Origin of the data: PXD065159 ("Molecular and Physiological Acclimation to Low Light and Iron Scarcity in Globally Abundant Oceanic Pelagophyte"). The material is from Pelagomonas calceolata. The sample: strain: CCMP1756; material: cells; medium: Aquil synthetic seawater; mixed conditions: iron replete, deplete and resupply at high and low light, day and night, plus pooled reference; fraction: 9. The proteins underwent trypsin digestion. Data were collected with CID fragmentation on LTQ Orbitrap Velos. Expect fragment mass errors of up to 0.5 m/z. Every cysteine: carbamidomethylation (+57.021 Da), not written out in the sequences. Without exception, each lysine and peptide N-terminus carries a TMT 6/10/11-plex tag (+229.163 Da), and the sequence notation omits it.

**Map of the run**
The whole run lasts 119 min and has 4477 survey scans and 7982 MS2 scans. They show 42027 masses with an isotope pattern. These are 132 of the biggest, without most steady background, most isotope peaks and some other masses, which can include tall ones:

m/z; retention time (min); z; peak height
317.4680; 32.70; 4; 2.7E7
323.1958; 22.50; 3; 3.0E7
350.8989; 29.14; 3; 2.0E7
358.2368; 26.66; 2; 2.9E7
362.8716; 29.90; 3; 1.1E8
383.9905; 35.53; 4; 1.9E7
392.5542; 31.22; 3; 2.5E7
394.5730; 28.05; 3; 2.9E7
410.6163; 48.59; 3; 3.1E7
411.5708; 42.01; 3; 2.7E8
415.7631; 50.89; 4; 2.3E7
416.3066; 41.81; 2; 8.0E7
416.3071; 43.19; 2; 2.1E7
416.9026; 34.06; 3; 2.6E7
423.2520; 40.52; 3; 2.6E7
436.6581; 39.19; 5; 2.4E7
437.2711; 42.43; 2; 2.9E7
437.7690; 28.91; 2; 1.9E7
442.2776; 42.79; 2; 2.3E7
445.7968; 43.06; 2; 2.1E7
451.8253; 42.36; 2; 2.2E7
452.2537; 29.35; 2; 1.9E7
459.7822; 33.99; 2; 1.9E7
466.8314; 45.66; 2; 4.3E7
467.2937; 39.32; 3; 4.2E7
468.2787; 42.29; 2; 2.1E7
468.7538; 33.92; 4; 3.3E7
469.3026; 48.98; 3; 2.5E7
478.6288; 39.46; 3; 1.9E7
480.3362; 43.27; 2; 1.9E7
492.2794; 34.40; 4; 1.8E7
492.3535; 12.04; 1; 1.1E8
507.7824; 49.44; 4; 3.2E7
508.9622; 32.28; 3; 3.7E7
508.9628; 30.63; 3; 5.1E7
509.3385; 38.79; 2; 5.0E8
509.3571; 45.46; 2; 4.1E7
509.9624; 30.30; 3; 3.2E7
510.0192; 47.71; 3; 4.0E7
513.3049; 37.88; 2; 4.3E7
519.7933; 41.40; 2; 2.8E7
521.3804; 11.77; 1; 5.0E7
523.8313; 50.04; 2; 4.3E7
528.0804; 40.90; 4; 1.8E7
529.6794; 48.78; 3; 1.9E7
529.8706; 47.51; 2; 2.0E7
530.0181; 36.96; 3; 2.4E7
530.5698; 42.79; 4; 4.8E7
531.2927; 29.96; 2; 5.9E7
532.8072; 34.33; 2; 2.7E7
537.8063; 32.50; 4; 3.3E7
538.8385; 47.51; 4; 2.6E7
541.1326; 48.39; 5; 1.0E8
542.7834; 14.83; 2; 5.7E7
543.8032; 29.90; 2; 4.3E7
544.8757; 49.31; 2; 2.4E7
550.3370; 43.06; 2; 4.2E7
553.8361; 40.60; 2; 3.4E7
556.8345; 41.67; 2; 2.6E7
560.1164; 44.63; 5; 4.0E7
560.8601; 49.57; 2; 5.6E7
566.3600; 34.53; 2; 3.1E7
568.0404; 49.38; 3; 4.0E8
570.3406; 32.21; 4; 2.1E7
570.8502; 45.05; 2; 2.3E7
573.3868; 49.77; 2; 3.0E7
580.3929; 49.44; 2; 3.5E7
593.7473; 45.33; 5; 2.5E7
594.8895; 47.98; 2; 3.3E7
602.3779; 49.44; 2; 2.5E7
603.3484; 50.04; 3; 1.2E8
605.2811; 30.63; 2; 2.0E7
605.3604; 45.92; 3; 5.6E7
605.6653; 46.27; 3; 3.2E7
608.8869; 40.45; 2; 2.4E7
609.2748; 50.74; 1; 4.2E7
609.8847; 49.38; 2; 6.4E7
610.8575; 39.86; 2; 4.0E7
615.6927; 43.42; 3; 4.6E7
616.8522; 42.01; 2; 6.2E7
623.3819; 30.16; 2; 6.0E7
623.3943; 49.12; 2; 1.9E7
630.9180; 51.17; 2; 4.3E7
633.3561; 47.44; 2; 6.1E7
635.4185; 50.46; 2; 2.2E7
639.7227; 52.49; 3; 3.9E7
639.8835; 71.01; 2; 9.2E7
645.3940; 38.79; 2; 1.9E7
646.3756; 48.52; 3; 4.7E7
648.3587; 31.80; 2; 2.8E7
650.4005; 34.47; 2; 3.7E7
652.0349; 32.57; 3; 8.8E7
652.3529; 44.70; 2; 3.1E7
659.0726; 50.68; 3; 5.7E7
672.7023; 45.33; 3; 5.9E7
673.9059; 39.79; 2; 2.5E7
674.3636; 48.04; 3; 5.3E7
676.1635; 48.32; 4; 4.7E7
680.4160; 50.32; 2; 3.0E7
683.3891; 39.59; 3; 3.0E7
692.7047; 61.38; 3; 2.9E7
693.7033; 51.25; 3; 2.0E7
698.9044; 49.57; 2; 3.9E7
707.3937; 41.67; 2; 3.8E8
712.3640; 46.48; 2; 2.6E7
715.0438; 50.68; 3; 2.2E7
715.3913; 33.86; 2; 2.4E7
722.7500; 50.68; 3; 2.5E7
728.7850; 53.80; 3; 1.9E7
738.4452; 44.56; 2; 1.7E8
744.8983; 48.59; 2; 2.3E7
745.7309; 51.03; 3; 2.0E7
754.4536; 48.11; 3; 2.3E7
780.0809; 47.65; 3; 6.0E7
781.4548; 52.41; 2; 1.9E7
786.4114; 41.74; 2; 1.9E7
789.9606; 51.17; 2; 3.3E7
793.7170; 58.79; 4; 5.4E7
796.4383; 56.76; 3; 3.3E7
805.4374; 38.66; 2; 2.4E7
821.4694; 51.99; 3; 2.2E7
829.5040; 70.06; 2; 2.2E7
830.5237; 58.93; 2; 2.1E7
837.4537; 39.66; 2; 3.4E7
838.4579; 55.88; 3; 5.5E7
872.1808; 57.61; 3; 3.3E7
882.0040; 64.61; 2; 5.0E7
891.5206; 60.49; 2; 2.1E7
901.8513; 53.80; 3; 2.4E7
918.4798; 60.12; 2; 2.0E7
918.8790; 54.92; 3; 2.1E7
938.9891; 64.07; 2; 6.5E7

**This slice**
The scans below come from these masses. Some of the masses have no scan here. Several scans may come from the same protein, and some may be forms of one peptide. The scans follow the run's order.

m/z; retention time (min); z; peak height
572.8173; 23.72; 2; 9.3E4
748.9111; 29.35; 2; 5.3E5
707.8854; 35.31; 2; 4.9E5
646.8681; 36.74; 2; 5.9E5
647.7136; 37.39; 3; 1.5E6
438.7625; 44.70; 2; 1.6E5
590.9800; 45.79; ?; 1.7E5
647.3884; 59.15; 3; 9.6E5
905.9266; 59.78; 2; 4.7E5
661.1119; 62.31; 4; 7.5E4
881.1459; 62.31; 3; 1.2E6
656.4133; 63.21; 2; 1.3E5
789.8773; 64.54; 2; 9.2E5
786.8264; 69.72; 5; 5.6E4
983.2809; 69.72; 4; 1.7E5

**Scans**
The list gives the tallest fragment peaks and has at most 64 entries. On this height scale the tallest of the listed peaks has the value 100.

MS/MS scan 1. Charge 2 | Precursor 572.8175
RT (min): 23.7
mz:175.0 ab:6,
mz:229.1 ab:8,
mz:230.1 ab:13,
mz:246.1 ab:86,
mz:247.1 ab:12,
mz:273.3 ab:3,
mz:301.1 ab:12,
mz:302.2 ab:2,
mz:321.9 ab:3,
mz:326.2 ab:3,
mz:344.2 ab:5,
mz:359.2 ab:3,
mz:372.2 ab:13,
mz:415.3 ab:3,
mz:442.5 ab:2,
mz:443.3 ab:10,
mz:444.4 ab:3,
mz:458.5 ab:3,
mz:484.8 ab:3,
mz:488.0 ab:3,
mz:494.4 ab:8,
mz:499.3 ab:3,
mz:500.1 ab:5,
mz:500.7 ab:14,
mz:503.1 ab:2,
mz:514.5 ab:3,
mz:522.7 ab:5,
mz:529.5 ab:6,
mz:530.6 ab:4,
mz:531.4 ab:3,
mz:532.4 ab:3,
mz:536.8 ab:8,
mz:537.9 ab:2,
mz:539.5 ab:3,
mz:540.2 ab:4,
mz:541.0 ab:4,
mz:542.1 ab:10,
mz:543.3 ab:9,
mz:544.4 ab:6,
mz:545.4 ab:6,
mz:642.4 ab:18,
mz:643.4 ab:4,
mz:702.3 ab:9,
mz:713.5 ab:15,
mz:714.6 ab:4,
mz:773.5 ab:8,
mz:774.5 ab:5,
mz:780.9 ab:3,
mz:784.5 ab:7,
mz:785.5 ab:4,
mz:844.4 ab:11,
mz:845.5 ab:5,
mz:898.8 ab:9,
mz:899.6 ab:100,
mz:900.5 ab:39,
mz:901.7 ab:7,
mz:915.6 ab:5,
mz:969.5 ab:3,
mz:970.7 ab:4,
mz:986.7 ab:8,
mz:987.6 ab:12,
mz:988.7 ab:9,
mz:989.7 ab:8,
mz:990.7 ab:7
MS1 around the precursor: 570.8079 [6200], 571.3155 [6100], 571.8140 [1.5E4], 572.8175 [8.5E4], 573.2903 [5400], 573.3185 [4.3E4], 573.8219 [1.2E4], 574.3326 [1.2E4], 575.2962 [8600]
Leading candidate: AAAGAAAADAR
Match confidence: secure
Peaks accounted for: 175.0 = y1, 229.1 = y2-NH3, 246.1 = y2, 273.3 = a1, 301.1 = b1, 372.2 = b2, 443.3 = b3, 444.4 = b3 M+1, 642.4 = b6, 643.4 = b6 M+1, 702.3 = y8, 713.5 = b7, 714.6 = b7 M+1, 773.5 = y9, 774.5 = y9 M+1, 784.5 = b8, 785.5 = b8 M+1, 844.4 = y10, 845.5 = y10 M+1, 899.6 = b9, 900.5 = b9 M+1

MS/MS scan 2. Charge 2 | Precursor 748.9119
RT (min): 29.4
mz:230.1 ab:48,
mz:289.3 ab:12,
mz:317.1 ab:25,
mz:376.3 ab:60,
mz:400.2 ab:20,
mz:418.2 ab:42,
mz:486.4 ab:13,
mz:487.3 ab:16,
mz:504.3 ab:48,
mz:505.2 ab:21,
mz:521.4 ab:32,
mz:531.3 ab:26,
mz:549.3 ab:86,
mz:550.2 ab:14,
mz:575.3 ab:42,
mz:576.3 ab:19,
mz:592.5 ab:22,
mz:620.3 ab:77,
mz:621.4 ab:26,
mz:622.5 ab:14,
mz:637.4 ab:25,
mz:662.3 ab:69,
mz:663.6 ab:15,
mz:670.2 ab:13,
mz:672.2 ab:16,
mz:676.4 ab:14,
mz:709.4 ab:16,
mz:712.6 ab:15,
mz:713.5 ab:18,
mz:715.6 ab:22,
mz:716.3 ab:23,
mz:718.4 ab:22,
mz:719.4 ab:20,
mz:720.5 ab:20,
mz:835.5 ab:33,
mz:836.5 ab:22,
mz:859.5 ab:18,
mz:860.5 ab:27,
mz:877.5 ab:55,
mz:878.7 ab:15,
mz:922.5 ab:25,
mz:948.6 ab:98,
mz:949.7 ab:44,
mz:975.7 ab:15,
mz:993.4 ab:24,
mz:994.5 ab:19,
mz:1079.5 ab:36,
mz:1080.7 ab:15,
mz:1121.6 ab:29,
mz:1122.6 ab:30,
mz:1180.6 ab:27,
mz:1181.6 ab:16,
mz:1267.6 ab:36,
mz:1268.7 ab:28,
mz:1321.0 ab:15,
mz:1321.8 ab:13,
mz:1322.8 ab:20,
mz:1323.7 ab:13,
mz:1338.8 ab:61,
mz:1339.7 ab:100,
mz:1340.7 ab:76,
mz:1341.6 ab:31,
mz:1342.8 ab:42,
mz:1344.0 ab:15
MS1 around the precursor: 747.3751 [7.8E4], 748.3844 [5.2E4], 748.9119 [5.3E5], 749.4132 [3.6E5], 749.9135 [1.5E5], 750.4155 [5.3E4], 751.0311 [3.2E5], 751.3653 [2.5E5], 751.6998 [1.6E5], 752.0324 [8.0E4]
Leading candidate: STMAQSSAQK
Match confidence: secure
Peaks accounted for: 289.3 = a1, 317.1 = b1, 376.3 = y1, 400.2 = b2-H2O, 418.2 = b2, 486.4 = y2-H2O, 487.3 = y2-NH3, 504.3 = y2, 505.2 = y2 M+1, 521.4 = a3, 531.3 = b3-H2O, 549.3 = b3, 550.2 = b3 M+1, 575.3 = y3, 576.3 = y3 M+1, 620.3 = b4, 621.4 = b4 M+1, 662.3 = y4, 835.5 = b6, 836.5 = b6 M+1, 859.5 = y6-H2O, 860.5 = y6-NH3, 877.5 = y6, 878.7 = y6 M+1, 922.5 = b7, 948.6 = y7, 949.7 = y7 M+1, 993.4 = b8, 994.5 = b8 M+1, 1079.5 = y8, 1080.7 = y8 M+1, 1121.6 = b9, 1180.6 = y9, 1181.6 = y9 M+1

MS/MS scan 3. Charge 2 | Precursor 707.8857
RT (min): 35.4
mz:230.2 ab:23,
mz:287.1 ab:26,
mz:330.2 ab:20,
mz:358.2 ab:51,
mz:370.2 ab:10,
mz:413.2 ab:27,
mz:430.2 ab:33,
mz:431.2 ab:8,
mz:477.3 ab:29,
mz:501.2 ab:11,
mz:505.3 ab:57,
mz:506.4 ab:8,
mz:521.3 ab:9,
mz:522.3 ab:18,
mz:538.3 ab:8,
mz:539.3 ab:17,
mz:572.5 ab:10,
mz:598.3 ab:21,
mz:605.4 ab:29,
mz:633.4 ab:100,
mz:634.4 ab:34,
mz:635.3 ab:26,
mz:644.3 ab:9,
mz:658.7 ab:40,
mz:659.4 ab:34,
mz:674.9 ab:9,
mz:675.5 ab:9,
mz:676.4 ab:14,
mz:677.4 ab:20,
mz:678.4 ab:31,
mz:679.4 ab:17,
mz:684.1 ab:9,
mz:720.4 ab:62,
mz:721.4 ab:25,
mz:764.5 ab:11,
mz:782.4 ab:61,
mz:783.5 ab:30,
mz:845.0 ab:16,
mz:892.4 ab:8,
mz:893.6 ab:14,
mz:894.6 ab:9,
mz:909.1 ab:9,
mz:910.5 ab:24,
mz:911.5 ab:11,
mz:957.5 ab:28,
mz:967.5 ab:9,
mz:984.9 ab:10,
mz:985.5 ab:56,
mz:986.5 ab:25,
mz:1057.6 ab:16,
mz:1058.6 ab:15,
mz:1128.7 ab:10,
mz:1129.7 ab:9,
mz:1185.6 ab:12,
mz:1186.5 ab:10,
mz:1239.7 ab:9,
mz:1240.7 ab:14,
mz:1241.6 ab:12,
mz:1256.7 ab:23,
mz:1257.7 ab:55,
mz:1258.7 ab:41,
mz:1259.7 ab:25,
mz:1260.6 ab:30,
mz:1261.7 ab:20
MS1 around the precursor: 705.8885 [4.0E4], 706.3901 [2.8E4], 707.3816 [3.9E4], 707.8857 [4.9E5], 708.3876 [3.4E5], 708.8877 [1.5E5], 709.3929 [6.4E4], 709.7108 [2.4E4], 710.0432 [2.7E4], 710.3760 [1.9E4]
Leading candidate: GAFQSPPAPASR
Match confidence: secure
Peaks accounted for: 287.1 = b1, 330.2 = a2, 358.2 = b2, 413.2 = y4-NH3, 430.2 = y4, 431.2 = y4 M+1, 477.3 = a3, 501.2 = y5, 505.3 = b3, 506.4 = b3 M+1, 598.3 = y6, 605.4 = a4, 633.4 = b4, 634.4 = b4 M+1, 677.4 = y7-H2O, 678.4 = y7-NH3, 679.4 = y7-NH3 M+1, 720.4 = b5, 721.4 = b5 M+1, 782.4 = y8, 783.5 = y8 M+1, 892.4 = y9-H2O, 910.5 = y9, 911.5 = y9 M+1, 957.5 = a8, 967.5 = b8-H2O, 985.5 = b8, 986.5 = b8 M+1, 1057.6 = y10, 1128.7 = y11, 1129.7 = y11 M+1, 1240.7 = b11, 1241.6 = b11 M+1

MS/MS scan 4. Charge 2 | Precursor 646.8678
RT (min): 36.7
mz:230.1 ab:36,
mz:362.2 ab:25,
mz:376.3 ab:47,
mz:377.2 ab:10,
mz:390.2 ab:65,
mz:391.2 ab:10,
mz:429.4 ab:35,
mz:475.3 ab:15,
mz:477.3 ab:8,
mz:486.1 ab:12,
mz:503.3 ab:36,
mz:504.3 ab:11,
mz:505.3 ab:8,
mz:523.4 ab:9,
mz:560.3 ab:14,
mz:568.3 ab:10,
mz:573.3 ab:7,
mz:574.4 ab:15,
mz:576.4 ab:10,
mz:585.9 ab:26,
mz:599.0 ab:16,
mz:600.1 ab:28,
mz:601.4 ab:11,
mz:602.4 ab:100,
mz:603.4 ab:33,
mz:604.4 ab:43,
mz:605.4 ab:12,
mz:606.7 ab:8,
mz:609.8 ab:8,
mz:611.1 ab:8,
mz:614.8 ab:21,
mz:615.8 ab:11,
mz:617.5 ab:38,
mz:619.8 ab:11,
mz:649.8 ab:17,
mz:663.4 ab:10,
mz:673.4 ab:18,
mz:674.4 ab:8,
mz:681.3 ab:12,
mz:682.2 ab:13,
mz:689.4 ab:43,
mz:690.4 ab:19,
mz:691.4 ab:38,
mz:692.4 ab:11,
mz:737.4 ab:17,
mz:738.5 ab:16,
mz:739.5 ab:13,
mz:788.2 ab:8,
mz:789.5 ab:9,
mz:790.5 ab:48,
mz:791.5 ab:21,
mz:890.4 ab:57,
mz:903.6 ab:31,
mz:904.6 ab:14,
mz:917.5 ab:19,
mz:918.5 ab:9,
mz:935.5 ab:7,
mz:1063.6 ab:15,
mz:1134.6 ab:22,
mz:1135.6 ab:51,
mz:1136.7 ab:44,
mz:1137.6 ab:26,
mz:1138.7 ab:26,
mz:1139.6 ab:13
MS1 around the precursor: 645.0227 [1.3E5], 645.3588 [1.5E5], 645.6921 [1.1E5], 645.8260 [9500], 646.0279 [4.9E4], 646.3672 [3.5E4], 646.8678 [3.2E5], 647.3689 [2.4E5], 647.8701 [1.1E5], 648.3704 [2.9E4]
Leading candidate: CLTSPEK
Match confidence: secure
Peaks accounted for: 362.2 = a1, 376.3 = y1, 377.2 = y1 M+1, 390.2 = b1, 391.2 = b1 M+1, 475.3 = a2, 503.3 = b2, 504.3 = b2 M+1, 505.3 = y2, 576.4 = a3, 602.4 = y3, 603.4 = y3 M+1, 604.4 = b3, 605.4 = b3 M+1, 663.4 = a4, 673.4 = b4-H2O, 674.4 = b4-H2O M+1, 689.4 = y4, 690.4 = y4 M+1, 691.4 = b4, 692.4 = b4 M+1, 790.5 = y5, 791.5 = y5 M+1, 903.6 = y6, 904.6 = y6 M+1, 917.5 = b6, 918.5 = b6 M+1

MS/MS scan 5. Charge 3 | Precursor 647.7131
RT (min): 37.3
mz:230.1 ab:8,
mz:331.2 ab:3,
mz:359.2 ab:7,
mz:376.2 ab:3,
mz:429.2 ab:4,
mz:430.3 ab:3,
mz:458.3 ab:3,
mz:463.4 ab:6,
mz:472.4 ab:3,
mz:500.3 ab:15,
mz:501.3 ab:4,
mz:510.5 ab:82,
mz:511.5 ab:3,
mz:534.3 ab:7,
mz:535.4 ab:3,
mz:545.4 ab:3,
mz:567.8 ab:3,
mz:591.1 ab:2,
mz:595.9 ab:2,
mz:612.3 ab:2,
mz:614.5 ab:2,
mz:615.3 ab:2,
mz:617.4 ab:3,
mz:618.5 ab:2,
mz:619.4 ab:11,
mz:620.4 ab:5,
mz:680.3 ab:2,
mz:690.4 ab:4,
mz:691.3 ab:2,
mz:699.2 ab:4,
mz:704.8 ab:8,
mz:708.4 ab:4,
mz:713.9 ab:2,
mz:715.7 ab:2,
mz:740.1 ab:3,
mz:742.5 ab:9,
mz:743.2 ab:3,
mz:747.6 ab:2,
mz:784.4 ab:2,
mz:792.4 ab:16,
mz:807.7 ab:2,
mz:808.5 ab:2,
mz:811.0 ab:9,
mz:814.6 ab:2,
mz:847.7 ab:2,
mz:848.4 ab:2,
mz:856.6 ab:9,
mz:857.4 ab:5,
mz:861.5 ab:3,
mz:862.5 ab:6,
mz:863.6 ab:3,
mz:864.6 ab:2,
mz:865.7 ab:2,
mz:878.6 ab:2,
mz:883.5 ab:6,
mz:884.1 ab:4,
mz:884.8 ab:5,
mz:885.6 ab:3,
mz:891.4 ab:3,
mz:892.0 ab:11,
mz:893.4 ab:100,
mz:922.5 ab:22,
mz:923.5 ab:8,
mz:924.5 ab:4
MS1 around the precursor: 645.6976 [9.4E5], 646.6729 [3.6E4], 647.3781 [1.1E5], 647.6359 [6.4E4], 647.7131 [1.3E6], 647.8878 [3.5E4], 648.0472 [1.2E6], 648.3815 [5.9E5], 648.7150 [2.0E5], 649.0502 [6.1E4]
Leading candidate: EVSYVDKQASK
Match confidence: secure
Peaks accounted for: 331.2 = a1, 376.2 = y1, 458.3 = b2, 463.4 = y2, 510.5 = y5++, 534.3 = y3, 535.4 = y3 M+1, 545.4 = b3, 567.8 = y6++, 617.4 = y7++, 704.8 = b8++, 708.4 = b4, 740.1 = b9++, 742.5 = y9++, 792.4 = y10++, 922.5 = b6, 923.5 = b6 M+1

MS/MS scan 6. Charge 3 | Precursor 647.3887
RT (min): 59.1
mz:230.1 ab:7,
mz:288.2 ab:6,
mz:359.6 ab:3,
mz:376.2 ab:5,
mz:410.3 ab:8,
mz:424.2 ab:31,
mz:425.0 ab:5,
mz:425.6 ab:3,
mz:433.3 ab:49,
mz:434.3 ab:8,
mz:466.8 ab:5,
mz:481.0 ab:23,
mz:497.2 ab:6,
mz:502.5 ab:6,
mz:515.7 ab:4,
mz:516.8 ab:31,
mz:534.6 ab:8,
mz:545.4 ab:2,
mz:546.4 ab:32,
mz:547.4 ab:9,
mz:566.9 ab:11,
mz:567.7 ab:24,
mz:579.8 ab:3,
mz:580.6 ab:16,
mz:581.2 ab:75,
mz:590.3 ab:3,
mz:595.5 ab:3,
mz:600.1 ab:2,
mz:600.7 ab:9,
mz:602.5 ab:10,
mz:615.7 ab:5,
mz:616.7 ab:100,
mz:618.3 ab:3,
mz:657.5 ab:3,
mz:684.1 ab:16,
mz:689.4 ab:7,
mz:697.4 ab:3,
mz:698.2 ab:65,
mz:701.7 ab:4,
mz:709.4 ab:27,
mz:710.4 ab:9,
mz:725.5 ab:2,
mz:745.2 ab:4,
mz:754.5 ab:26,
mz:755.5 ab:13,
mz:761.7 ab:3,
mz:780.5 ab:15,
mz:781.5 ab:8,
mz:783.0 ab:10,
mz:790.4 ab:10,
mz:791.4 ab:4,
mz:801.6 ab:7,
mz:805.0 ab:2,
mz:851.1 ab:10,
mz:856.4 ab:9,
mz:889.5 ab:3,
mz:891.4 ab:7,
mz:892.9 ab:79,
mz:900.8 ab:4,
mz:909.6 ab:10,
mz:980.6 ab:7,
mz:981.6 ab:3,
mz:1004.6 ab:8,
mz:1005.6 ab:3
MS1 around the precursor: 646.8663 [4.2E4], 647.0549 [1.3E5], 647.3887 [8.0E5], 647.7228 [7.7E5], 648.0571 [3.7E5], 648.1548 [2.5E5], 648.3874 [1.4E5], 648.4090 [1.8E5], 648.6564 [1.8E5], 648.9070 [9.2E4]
Leading candidate: MKEIAEAYLGK
Match confidence: secure
Peaks accounted for: 376.2 = y1, 424.2 = b3++, 433.3 = y2, 434.3 = y2 M+1, 481.0 = b4++, 546.4 = y3, 581.2 = b6++, 616.7 = b7++, 698.2 = b8++, 709.4 = y4, 710.4 = y4 M+1, 754.5 = b9++, 780.5 = y5, 783.0 = b10++, 790.4 = y10++, 909.6 = y6, 980.6 = y7, 981.6 = y7 M+1

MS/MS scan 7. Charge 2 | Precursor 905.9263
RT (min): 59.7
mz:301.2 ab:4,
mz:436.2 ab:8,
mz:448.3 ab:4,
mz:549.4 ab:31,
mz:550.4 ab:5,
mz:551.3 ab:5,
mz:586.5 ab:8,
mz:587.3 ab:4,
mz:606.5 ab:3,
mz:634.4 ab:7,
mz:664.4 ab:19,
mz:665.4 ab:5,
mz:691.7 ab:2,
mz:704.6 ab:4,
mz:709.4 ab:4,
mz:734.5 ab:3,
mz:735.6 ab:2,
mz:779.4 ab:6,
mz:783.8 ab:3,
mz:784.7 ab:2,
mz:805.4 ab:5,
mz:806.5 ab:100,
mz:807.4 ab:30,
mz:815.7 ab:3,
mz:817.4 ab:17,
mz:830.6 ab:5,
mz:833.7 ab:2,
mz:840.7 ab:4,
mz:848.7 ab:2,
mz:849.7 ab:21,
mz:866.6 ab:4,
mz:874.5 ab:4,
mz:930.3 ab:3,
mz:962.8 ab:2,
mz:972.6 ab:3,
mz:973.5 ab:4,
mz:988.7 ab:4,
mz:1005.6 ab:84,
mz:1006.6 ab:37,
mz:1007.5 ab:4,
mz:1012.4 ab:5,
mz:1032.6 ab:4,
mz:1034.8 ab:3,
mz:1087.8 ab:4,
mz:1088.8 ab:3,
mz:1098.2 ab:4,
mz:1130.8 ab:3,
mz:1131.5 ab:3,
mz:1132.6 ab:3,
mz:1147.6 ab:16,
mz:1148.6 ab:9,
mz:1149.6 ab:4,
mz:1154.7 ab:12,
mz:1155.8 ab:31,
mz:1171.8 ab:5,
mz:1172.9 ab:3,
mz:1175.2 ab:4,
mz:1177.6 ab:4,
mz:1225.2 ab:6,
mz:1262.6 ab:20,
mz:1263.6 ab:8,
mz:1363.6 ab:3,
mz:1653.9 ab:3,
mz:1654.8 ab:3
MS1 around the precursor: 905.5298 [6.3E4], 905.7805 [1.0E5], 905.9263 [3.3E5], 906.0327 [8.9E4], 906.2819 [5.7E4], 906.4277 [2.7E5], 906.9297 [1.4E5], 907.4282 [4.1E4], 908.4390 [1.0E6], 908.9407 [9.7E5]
Leading candidate: AFGEGDPEDDGGFRL
Match confidence: secure
Peaks accounted for: 301.2 = b1, 448.3 = b2, 549.4 = y5, 550.4 = y5 M+1, 606.5 = a4, 634.4 = b4, 664.4 = y6, 665.4 = y6 M+1, 779.4 = y7, 806.5 = b6, 807.4 = b6 M+1, 1005.6 = y9, 1006.6 = y9 M+1, 1032.6 = b8, 1147.6 = b9, 1148.6 = b9 M+1, 1177.6 = y11, 1262.6 = b10, 1263.6 = b10 M+1, 1363.6 = y13

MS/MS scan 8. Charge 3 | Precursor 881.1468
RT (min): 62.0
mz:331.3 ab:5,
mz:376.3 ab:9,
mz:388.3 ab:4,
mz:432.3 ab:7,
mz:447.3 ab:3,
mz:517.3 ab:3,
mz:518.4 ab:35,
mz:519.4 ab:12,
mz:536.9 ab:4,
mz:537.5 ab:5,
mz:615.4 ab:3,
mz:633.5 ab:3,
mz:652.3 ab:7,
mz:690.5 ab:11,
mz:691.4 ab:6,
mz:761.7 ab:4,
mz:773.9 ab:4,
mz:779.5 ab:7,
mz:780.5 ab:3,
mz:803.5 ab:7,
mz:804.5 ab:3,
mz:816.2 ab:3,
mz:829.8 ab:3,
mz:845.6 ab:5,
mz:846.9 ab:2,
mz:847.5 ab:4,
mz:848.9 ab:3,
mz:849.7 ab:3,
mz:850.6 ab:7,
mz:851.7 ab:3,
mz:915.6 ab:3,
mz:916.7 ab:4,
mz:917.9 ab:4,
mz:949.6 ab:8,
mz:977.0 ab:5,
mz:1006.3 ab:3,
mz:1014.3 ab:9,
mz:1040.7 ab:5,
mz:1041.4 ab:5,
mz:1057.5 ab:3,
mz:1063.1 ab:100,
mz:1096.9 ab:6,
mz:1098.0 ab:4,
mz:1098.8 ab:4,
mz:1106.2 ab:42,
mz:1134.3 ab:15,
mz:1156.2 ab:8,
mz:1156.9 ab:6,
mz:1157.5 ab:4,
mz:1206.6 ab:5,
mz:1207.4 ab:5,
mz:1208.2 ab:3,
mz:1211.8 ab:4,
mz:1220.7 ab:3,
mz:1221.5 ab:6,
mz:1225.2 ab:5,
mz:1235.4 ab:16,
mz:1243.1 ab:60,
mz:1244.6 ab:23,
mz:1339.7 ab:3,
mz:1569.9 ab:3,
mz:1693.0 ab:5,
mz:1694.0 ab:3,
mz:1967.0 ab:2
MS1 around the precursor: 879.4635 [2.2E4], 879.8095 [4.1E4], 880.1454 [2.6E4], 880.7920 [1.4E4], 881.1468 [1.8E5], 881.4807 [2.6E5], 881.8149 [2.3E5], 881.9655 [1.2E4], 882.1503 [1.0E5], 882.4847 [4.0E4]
Leading candidate: TTPSYVAFNETERLIGDAAK
Match confidence: secure
Peaks accounted for: 331.3 = b1, 376.3 = y1, 432.3 = b2, 447.3 = y2, 518.4 = y3, 519.4 = y3 M+1, 615.4 = y4-H2O, 633.5 = y4, 690.5 = y5, 691.4 = y5 M+1, 779.5 = b5, 780.5 = b5 M+1, 803.5 = y6, 804.5 = y6 M+1, 850.6 = a6, 916.7 = y7, 949.6 = b7, 1156.2 = y19++, 1339.7 = b10, 1569.9 = b12, 1693.0 = y13, 1694.0 = y13 M+1

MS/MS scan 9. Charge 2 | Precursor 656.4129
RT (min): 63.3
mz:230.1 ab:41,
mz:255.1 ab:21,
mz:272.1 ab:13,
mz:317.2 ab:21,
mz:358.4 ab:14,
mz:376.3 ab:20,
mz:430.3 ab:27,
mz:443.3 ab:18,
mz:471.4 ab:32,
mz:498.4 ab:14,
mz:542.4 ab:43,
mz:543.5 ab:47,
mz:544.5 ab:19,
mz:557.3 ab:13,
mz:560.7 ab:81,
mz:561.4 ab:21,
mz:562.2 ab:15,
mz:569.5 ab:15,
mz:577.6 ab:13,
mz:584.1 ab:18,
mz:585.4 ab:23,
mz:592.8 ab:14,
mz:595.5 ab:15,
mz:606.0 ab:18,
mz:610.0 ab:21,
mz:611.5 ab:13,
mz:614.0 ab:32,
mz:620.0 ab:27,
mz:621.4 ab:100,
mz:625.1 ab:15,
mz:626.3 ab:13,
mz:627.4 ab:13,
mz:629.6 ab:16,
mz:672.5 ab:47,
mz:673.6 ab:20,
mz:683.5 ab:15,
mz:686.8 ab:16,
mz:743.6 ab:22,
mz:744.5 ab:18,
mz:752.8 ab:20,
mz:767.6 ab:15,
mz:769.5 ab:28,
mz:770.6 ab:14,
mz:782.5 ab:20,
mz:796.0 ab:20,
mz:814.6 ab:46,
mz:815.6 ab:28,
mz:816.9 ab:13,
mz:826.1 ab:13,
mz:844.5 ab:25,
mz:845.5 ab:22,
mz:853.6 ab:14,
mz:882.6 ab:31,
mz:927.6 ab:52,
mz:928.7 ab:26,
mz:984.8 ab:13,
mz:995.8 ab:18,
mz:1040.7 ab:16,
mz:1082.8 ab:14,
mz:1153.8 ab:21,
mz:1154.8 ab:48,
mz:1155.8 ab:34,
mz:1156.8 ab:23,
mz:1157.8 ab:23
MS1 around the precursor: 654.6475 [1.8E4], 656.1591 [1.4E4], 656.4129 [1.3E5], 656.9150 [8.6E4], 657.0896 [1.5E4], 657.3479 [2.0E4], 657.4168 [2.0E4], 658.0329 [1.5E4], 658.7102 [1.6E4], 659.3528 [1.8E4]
Leading candidate: SLLEAALLPR
Match confidence: secure
Peaks accounted for: 272.1 = y2, 317.2 = b1, 430.3 = b2, 498.4 = y4, 543.5 = b3, 544.5 = b3 M+1, 569.5 = y5, 672.5 = b4, 673.6 = b4 M+1, 743.6 = b5, 769.5 = y7, 770.6 = y7 M+1, 814.6 = b6, 815.6 = b6 M+1, 882.6 = y8, 927.6 = b7, 928.7 = b7 M+1, 995.8 = y9, 1040.7 = b8

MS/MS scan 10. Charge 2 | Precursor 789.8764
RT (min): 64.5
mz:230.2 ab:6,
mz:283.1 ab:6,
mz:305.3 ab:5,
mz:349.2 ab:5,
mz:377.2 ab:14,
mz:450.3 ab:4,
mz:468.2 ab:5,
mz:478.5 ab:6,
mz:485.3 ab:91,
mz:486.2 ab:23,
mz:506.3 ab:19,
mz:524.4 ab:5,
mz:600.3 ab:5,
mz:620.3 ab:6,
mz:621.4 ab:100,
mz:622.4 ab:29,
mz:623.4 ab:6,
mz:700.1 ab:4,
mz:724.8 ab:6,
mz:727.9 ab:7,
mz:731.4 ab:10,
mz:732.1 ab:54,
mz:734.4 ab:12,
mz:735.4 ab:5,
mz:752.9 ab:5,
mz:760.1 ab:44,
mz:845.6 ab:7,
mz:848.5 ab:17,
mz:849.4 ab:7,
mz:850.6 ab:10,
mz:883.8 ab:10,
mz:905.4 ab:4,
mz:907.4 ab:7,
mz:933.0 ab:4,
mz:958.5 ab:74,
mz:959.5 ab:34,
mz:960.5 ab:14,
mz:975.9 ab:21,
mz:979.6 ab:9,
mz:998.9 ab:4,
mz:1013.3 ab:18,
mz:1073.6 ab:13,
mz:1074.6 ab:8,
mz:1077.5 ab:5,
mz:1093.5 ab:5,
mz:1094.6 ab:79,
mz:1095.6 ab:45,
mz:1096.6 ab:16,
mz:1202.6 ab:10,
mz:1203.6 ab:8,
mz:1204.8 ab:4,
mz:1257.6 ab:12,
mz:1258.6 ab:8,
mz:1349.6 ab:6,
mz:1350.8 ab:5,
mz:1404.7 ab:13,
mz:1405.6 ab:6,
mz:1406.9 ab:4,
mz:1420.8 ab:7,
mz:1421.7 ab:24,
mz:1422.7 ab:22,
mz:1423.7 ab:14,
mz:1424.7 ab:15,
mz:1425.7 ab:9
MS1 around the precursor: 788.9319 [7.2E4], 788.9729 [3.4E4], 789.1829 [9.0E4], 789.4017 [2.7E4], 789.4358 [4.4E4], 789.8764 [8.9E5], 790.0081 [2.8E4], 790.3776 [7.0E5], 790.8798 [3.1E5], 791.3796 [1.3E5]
Leading candidate: FEDLNMDYFR
Match confidence: secure
Peaks accounted for: 305.3 = y2-NH3, 349.2 = a1, 377.2 = b1, 468.2 = y3-NH3, 478.5 = a2, 485.3 = y3, 486.2 = y3 M+1, 506.3 = b2, 600.3 = y4, 621.4 = b3, 622.4 = b3 M+1, 731.4 = y5, 734.4 = b4, 735.4 = b4 M+1, 848.5 = b5, 849.4 = b5 M+1, 958.5 = y7, 959.5 = y7 M+1, 979.6 = b6, 1073.6 = y8, 1074.6 = y8 M+1, 1077.5 = b7-NH3, 1094.6 = b7, 1095.6 = b7 M+1, 1202.6 = y9, 1203.6 = y9 M+1, 1257.6 = b8, 1258.6 = b8 M+1, 1404.7 = b9, 1405.6 = b9 M+1

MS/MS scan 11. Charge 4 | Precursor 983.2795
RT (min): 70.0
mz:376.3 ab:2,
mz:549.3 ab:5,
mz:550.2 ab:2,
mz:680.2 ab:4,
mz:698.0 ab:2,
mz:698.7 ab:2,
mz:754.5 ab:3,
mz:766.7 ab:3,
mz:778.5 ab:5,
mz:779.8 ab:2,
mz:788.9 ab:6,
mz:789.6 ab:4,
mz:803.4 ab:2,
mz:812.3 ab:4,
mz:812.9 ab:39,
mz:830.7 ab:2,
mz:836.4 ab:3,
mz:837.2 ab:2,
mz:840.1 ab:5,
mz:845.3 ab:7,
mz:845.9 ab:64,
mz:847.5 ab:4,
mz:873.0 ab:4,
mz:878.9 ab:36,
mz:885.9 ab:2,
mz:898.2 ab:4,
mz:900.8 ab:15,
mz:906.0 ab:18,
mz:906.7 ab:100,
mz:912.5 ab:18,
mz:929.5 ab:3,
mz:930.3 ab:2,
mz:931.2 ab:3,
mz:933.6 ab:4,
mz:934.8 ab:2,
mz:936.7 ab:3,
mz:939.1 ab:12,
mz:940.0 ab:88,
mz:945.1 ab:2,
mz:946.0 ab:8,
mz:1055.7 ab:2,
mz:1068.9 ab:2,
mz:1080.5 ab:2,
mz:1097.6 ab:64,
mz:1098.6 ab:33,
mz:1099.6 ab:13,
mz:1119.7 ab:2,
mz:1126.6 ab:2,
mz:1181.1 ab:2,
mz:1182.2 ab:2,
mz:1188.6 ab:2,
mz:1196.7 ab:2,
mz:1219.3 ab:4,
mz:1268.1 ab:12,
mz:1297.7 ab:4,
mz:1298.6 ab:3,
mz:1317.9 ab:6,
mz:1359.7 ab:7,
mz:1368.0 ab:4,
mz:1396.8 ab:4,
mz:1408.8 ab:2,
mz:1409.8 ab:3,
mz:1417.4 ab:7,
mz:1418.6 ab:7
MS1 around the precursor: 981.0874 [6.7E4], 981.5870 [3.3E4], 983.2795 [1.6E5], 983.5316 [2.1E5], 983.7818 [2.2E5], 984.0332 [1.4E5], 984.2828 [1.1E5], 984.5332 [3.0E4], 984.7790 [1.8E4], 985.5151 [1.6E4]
Leading candidate: MKEIAEAYLGKDVNNAVVTVPAYFNDSQR
Match confidence: secure
Peaks accounted for: 549.3 = y9++, 698.0 = b8++, 754.5 = b9++, 812.9 = b16+++, 845.9 = b17+++ or y21+++, 847.5 = b3, 878.9 = b18+++, 898.2 = y16++, 900.8 = y22+++, 912.5 = b19+++ or y7-NH3, 929.5 = y7, 930.3 = y7 M+1, 1068.9 = b13++, 1080.5 = y9-NH3, 1097.6 = y9, 1098.6 = y9 M+1, 1268.1 = b17++, 1297.7 = y11, 1298.6 = y11 M+1, 1368.0 = b19++, 1396.8 = y12, 1417.4 = b20++

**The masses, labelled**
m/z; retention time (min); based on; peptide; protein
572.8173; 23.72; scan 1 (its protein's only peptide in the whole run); AAAGAAAADAR; PHD-type domain-containing protein (A0A8J2STY5) (rests on one peptide)
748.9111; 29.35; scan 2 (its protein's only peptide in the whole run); STMAQSSAQK; Uncharacterized protein (A0A7S4EE21) (rests on one peptide)
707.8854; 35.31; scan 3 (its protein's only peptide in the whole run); GAFQSPPAPASR; RRM domain-containing protein (A0A7S4A3J1) (rests on one peptide)
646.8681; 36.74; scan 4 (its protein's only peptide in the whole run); CLTSPEK; dolichyl-diphosphooligosaccharide--protein glycotransferase (A0A8J2X4T0) (rests on one peptide)
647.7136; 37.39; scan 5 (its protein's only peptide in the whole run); EVSYVDKQASK; peptidylprolyl isomerase (A0A8J2S9K5) (rests on one peptide)
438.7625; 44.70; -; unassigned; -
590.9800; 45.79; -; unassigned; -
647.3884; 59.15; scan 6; MKEIAEAYLGK; Heat shock protein 70 (A0A8J2SH46)
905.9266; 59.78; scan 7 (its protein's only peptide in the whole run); AFGEGDPEDDGGFRL; Uncharacterized protein (A0A8J2STY9) (rests on one peptide)
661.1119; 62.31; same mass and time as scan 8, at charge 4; TTPSYVAFNETERLIGDAAK; Heat shock protein 70 (A0A8J2SH46)
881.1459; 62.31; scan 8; TTPSYVAFNETERLIGDAAK; Heat shock protein 70 (A0A8J2SH46)
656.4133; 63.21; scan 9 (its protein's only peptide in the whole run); SLLEAALLPR; Uncharacterized protein (A0A7S4EDG4) (rests on one peptide)
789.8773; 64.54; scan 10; FEDLNMDYFR; Heat shock protein 70 (A0A8J2SH46)
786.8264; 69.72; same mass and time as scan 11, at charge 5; MKEIAEAYLGKDVNNAVVTVPAYFNDSQR; Heat shock protein 70 (A0A8J2SH46)
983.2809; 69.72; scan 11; MKEIAEAYLGKDVNNAVVTVPAYFNDSQR; Heat shock protein 70 (A0A8J2SH46)

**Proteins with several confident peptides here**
- Scans 6, 8, 10 and 11: 4 peptides of Heat shock protein 70 (PECAL_2P07290, A0A8J2SH46). These scans cover residues 39-58, 130-158 and 304-313 of its 660 residues.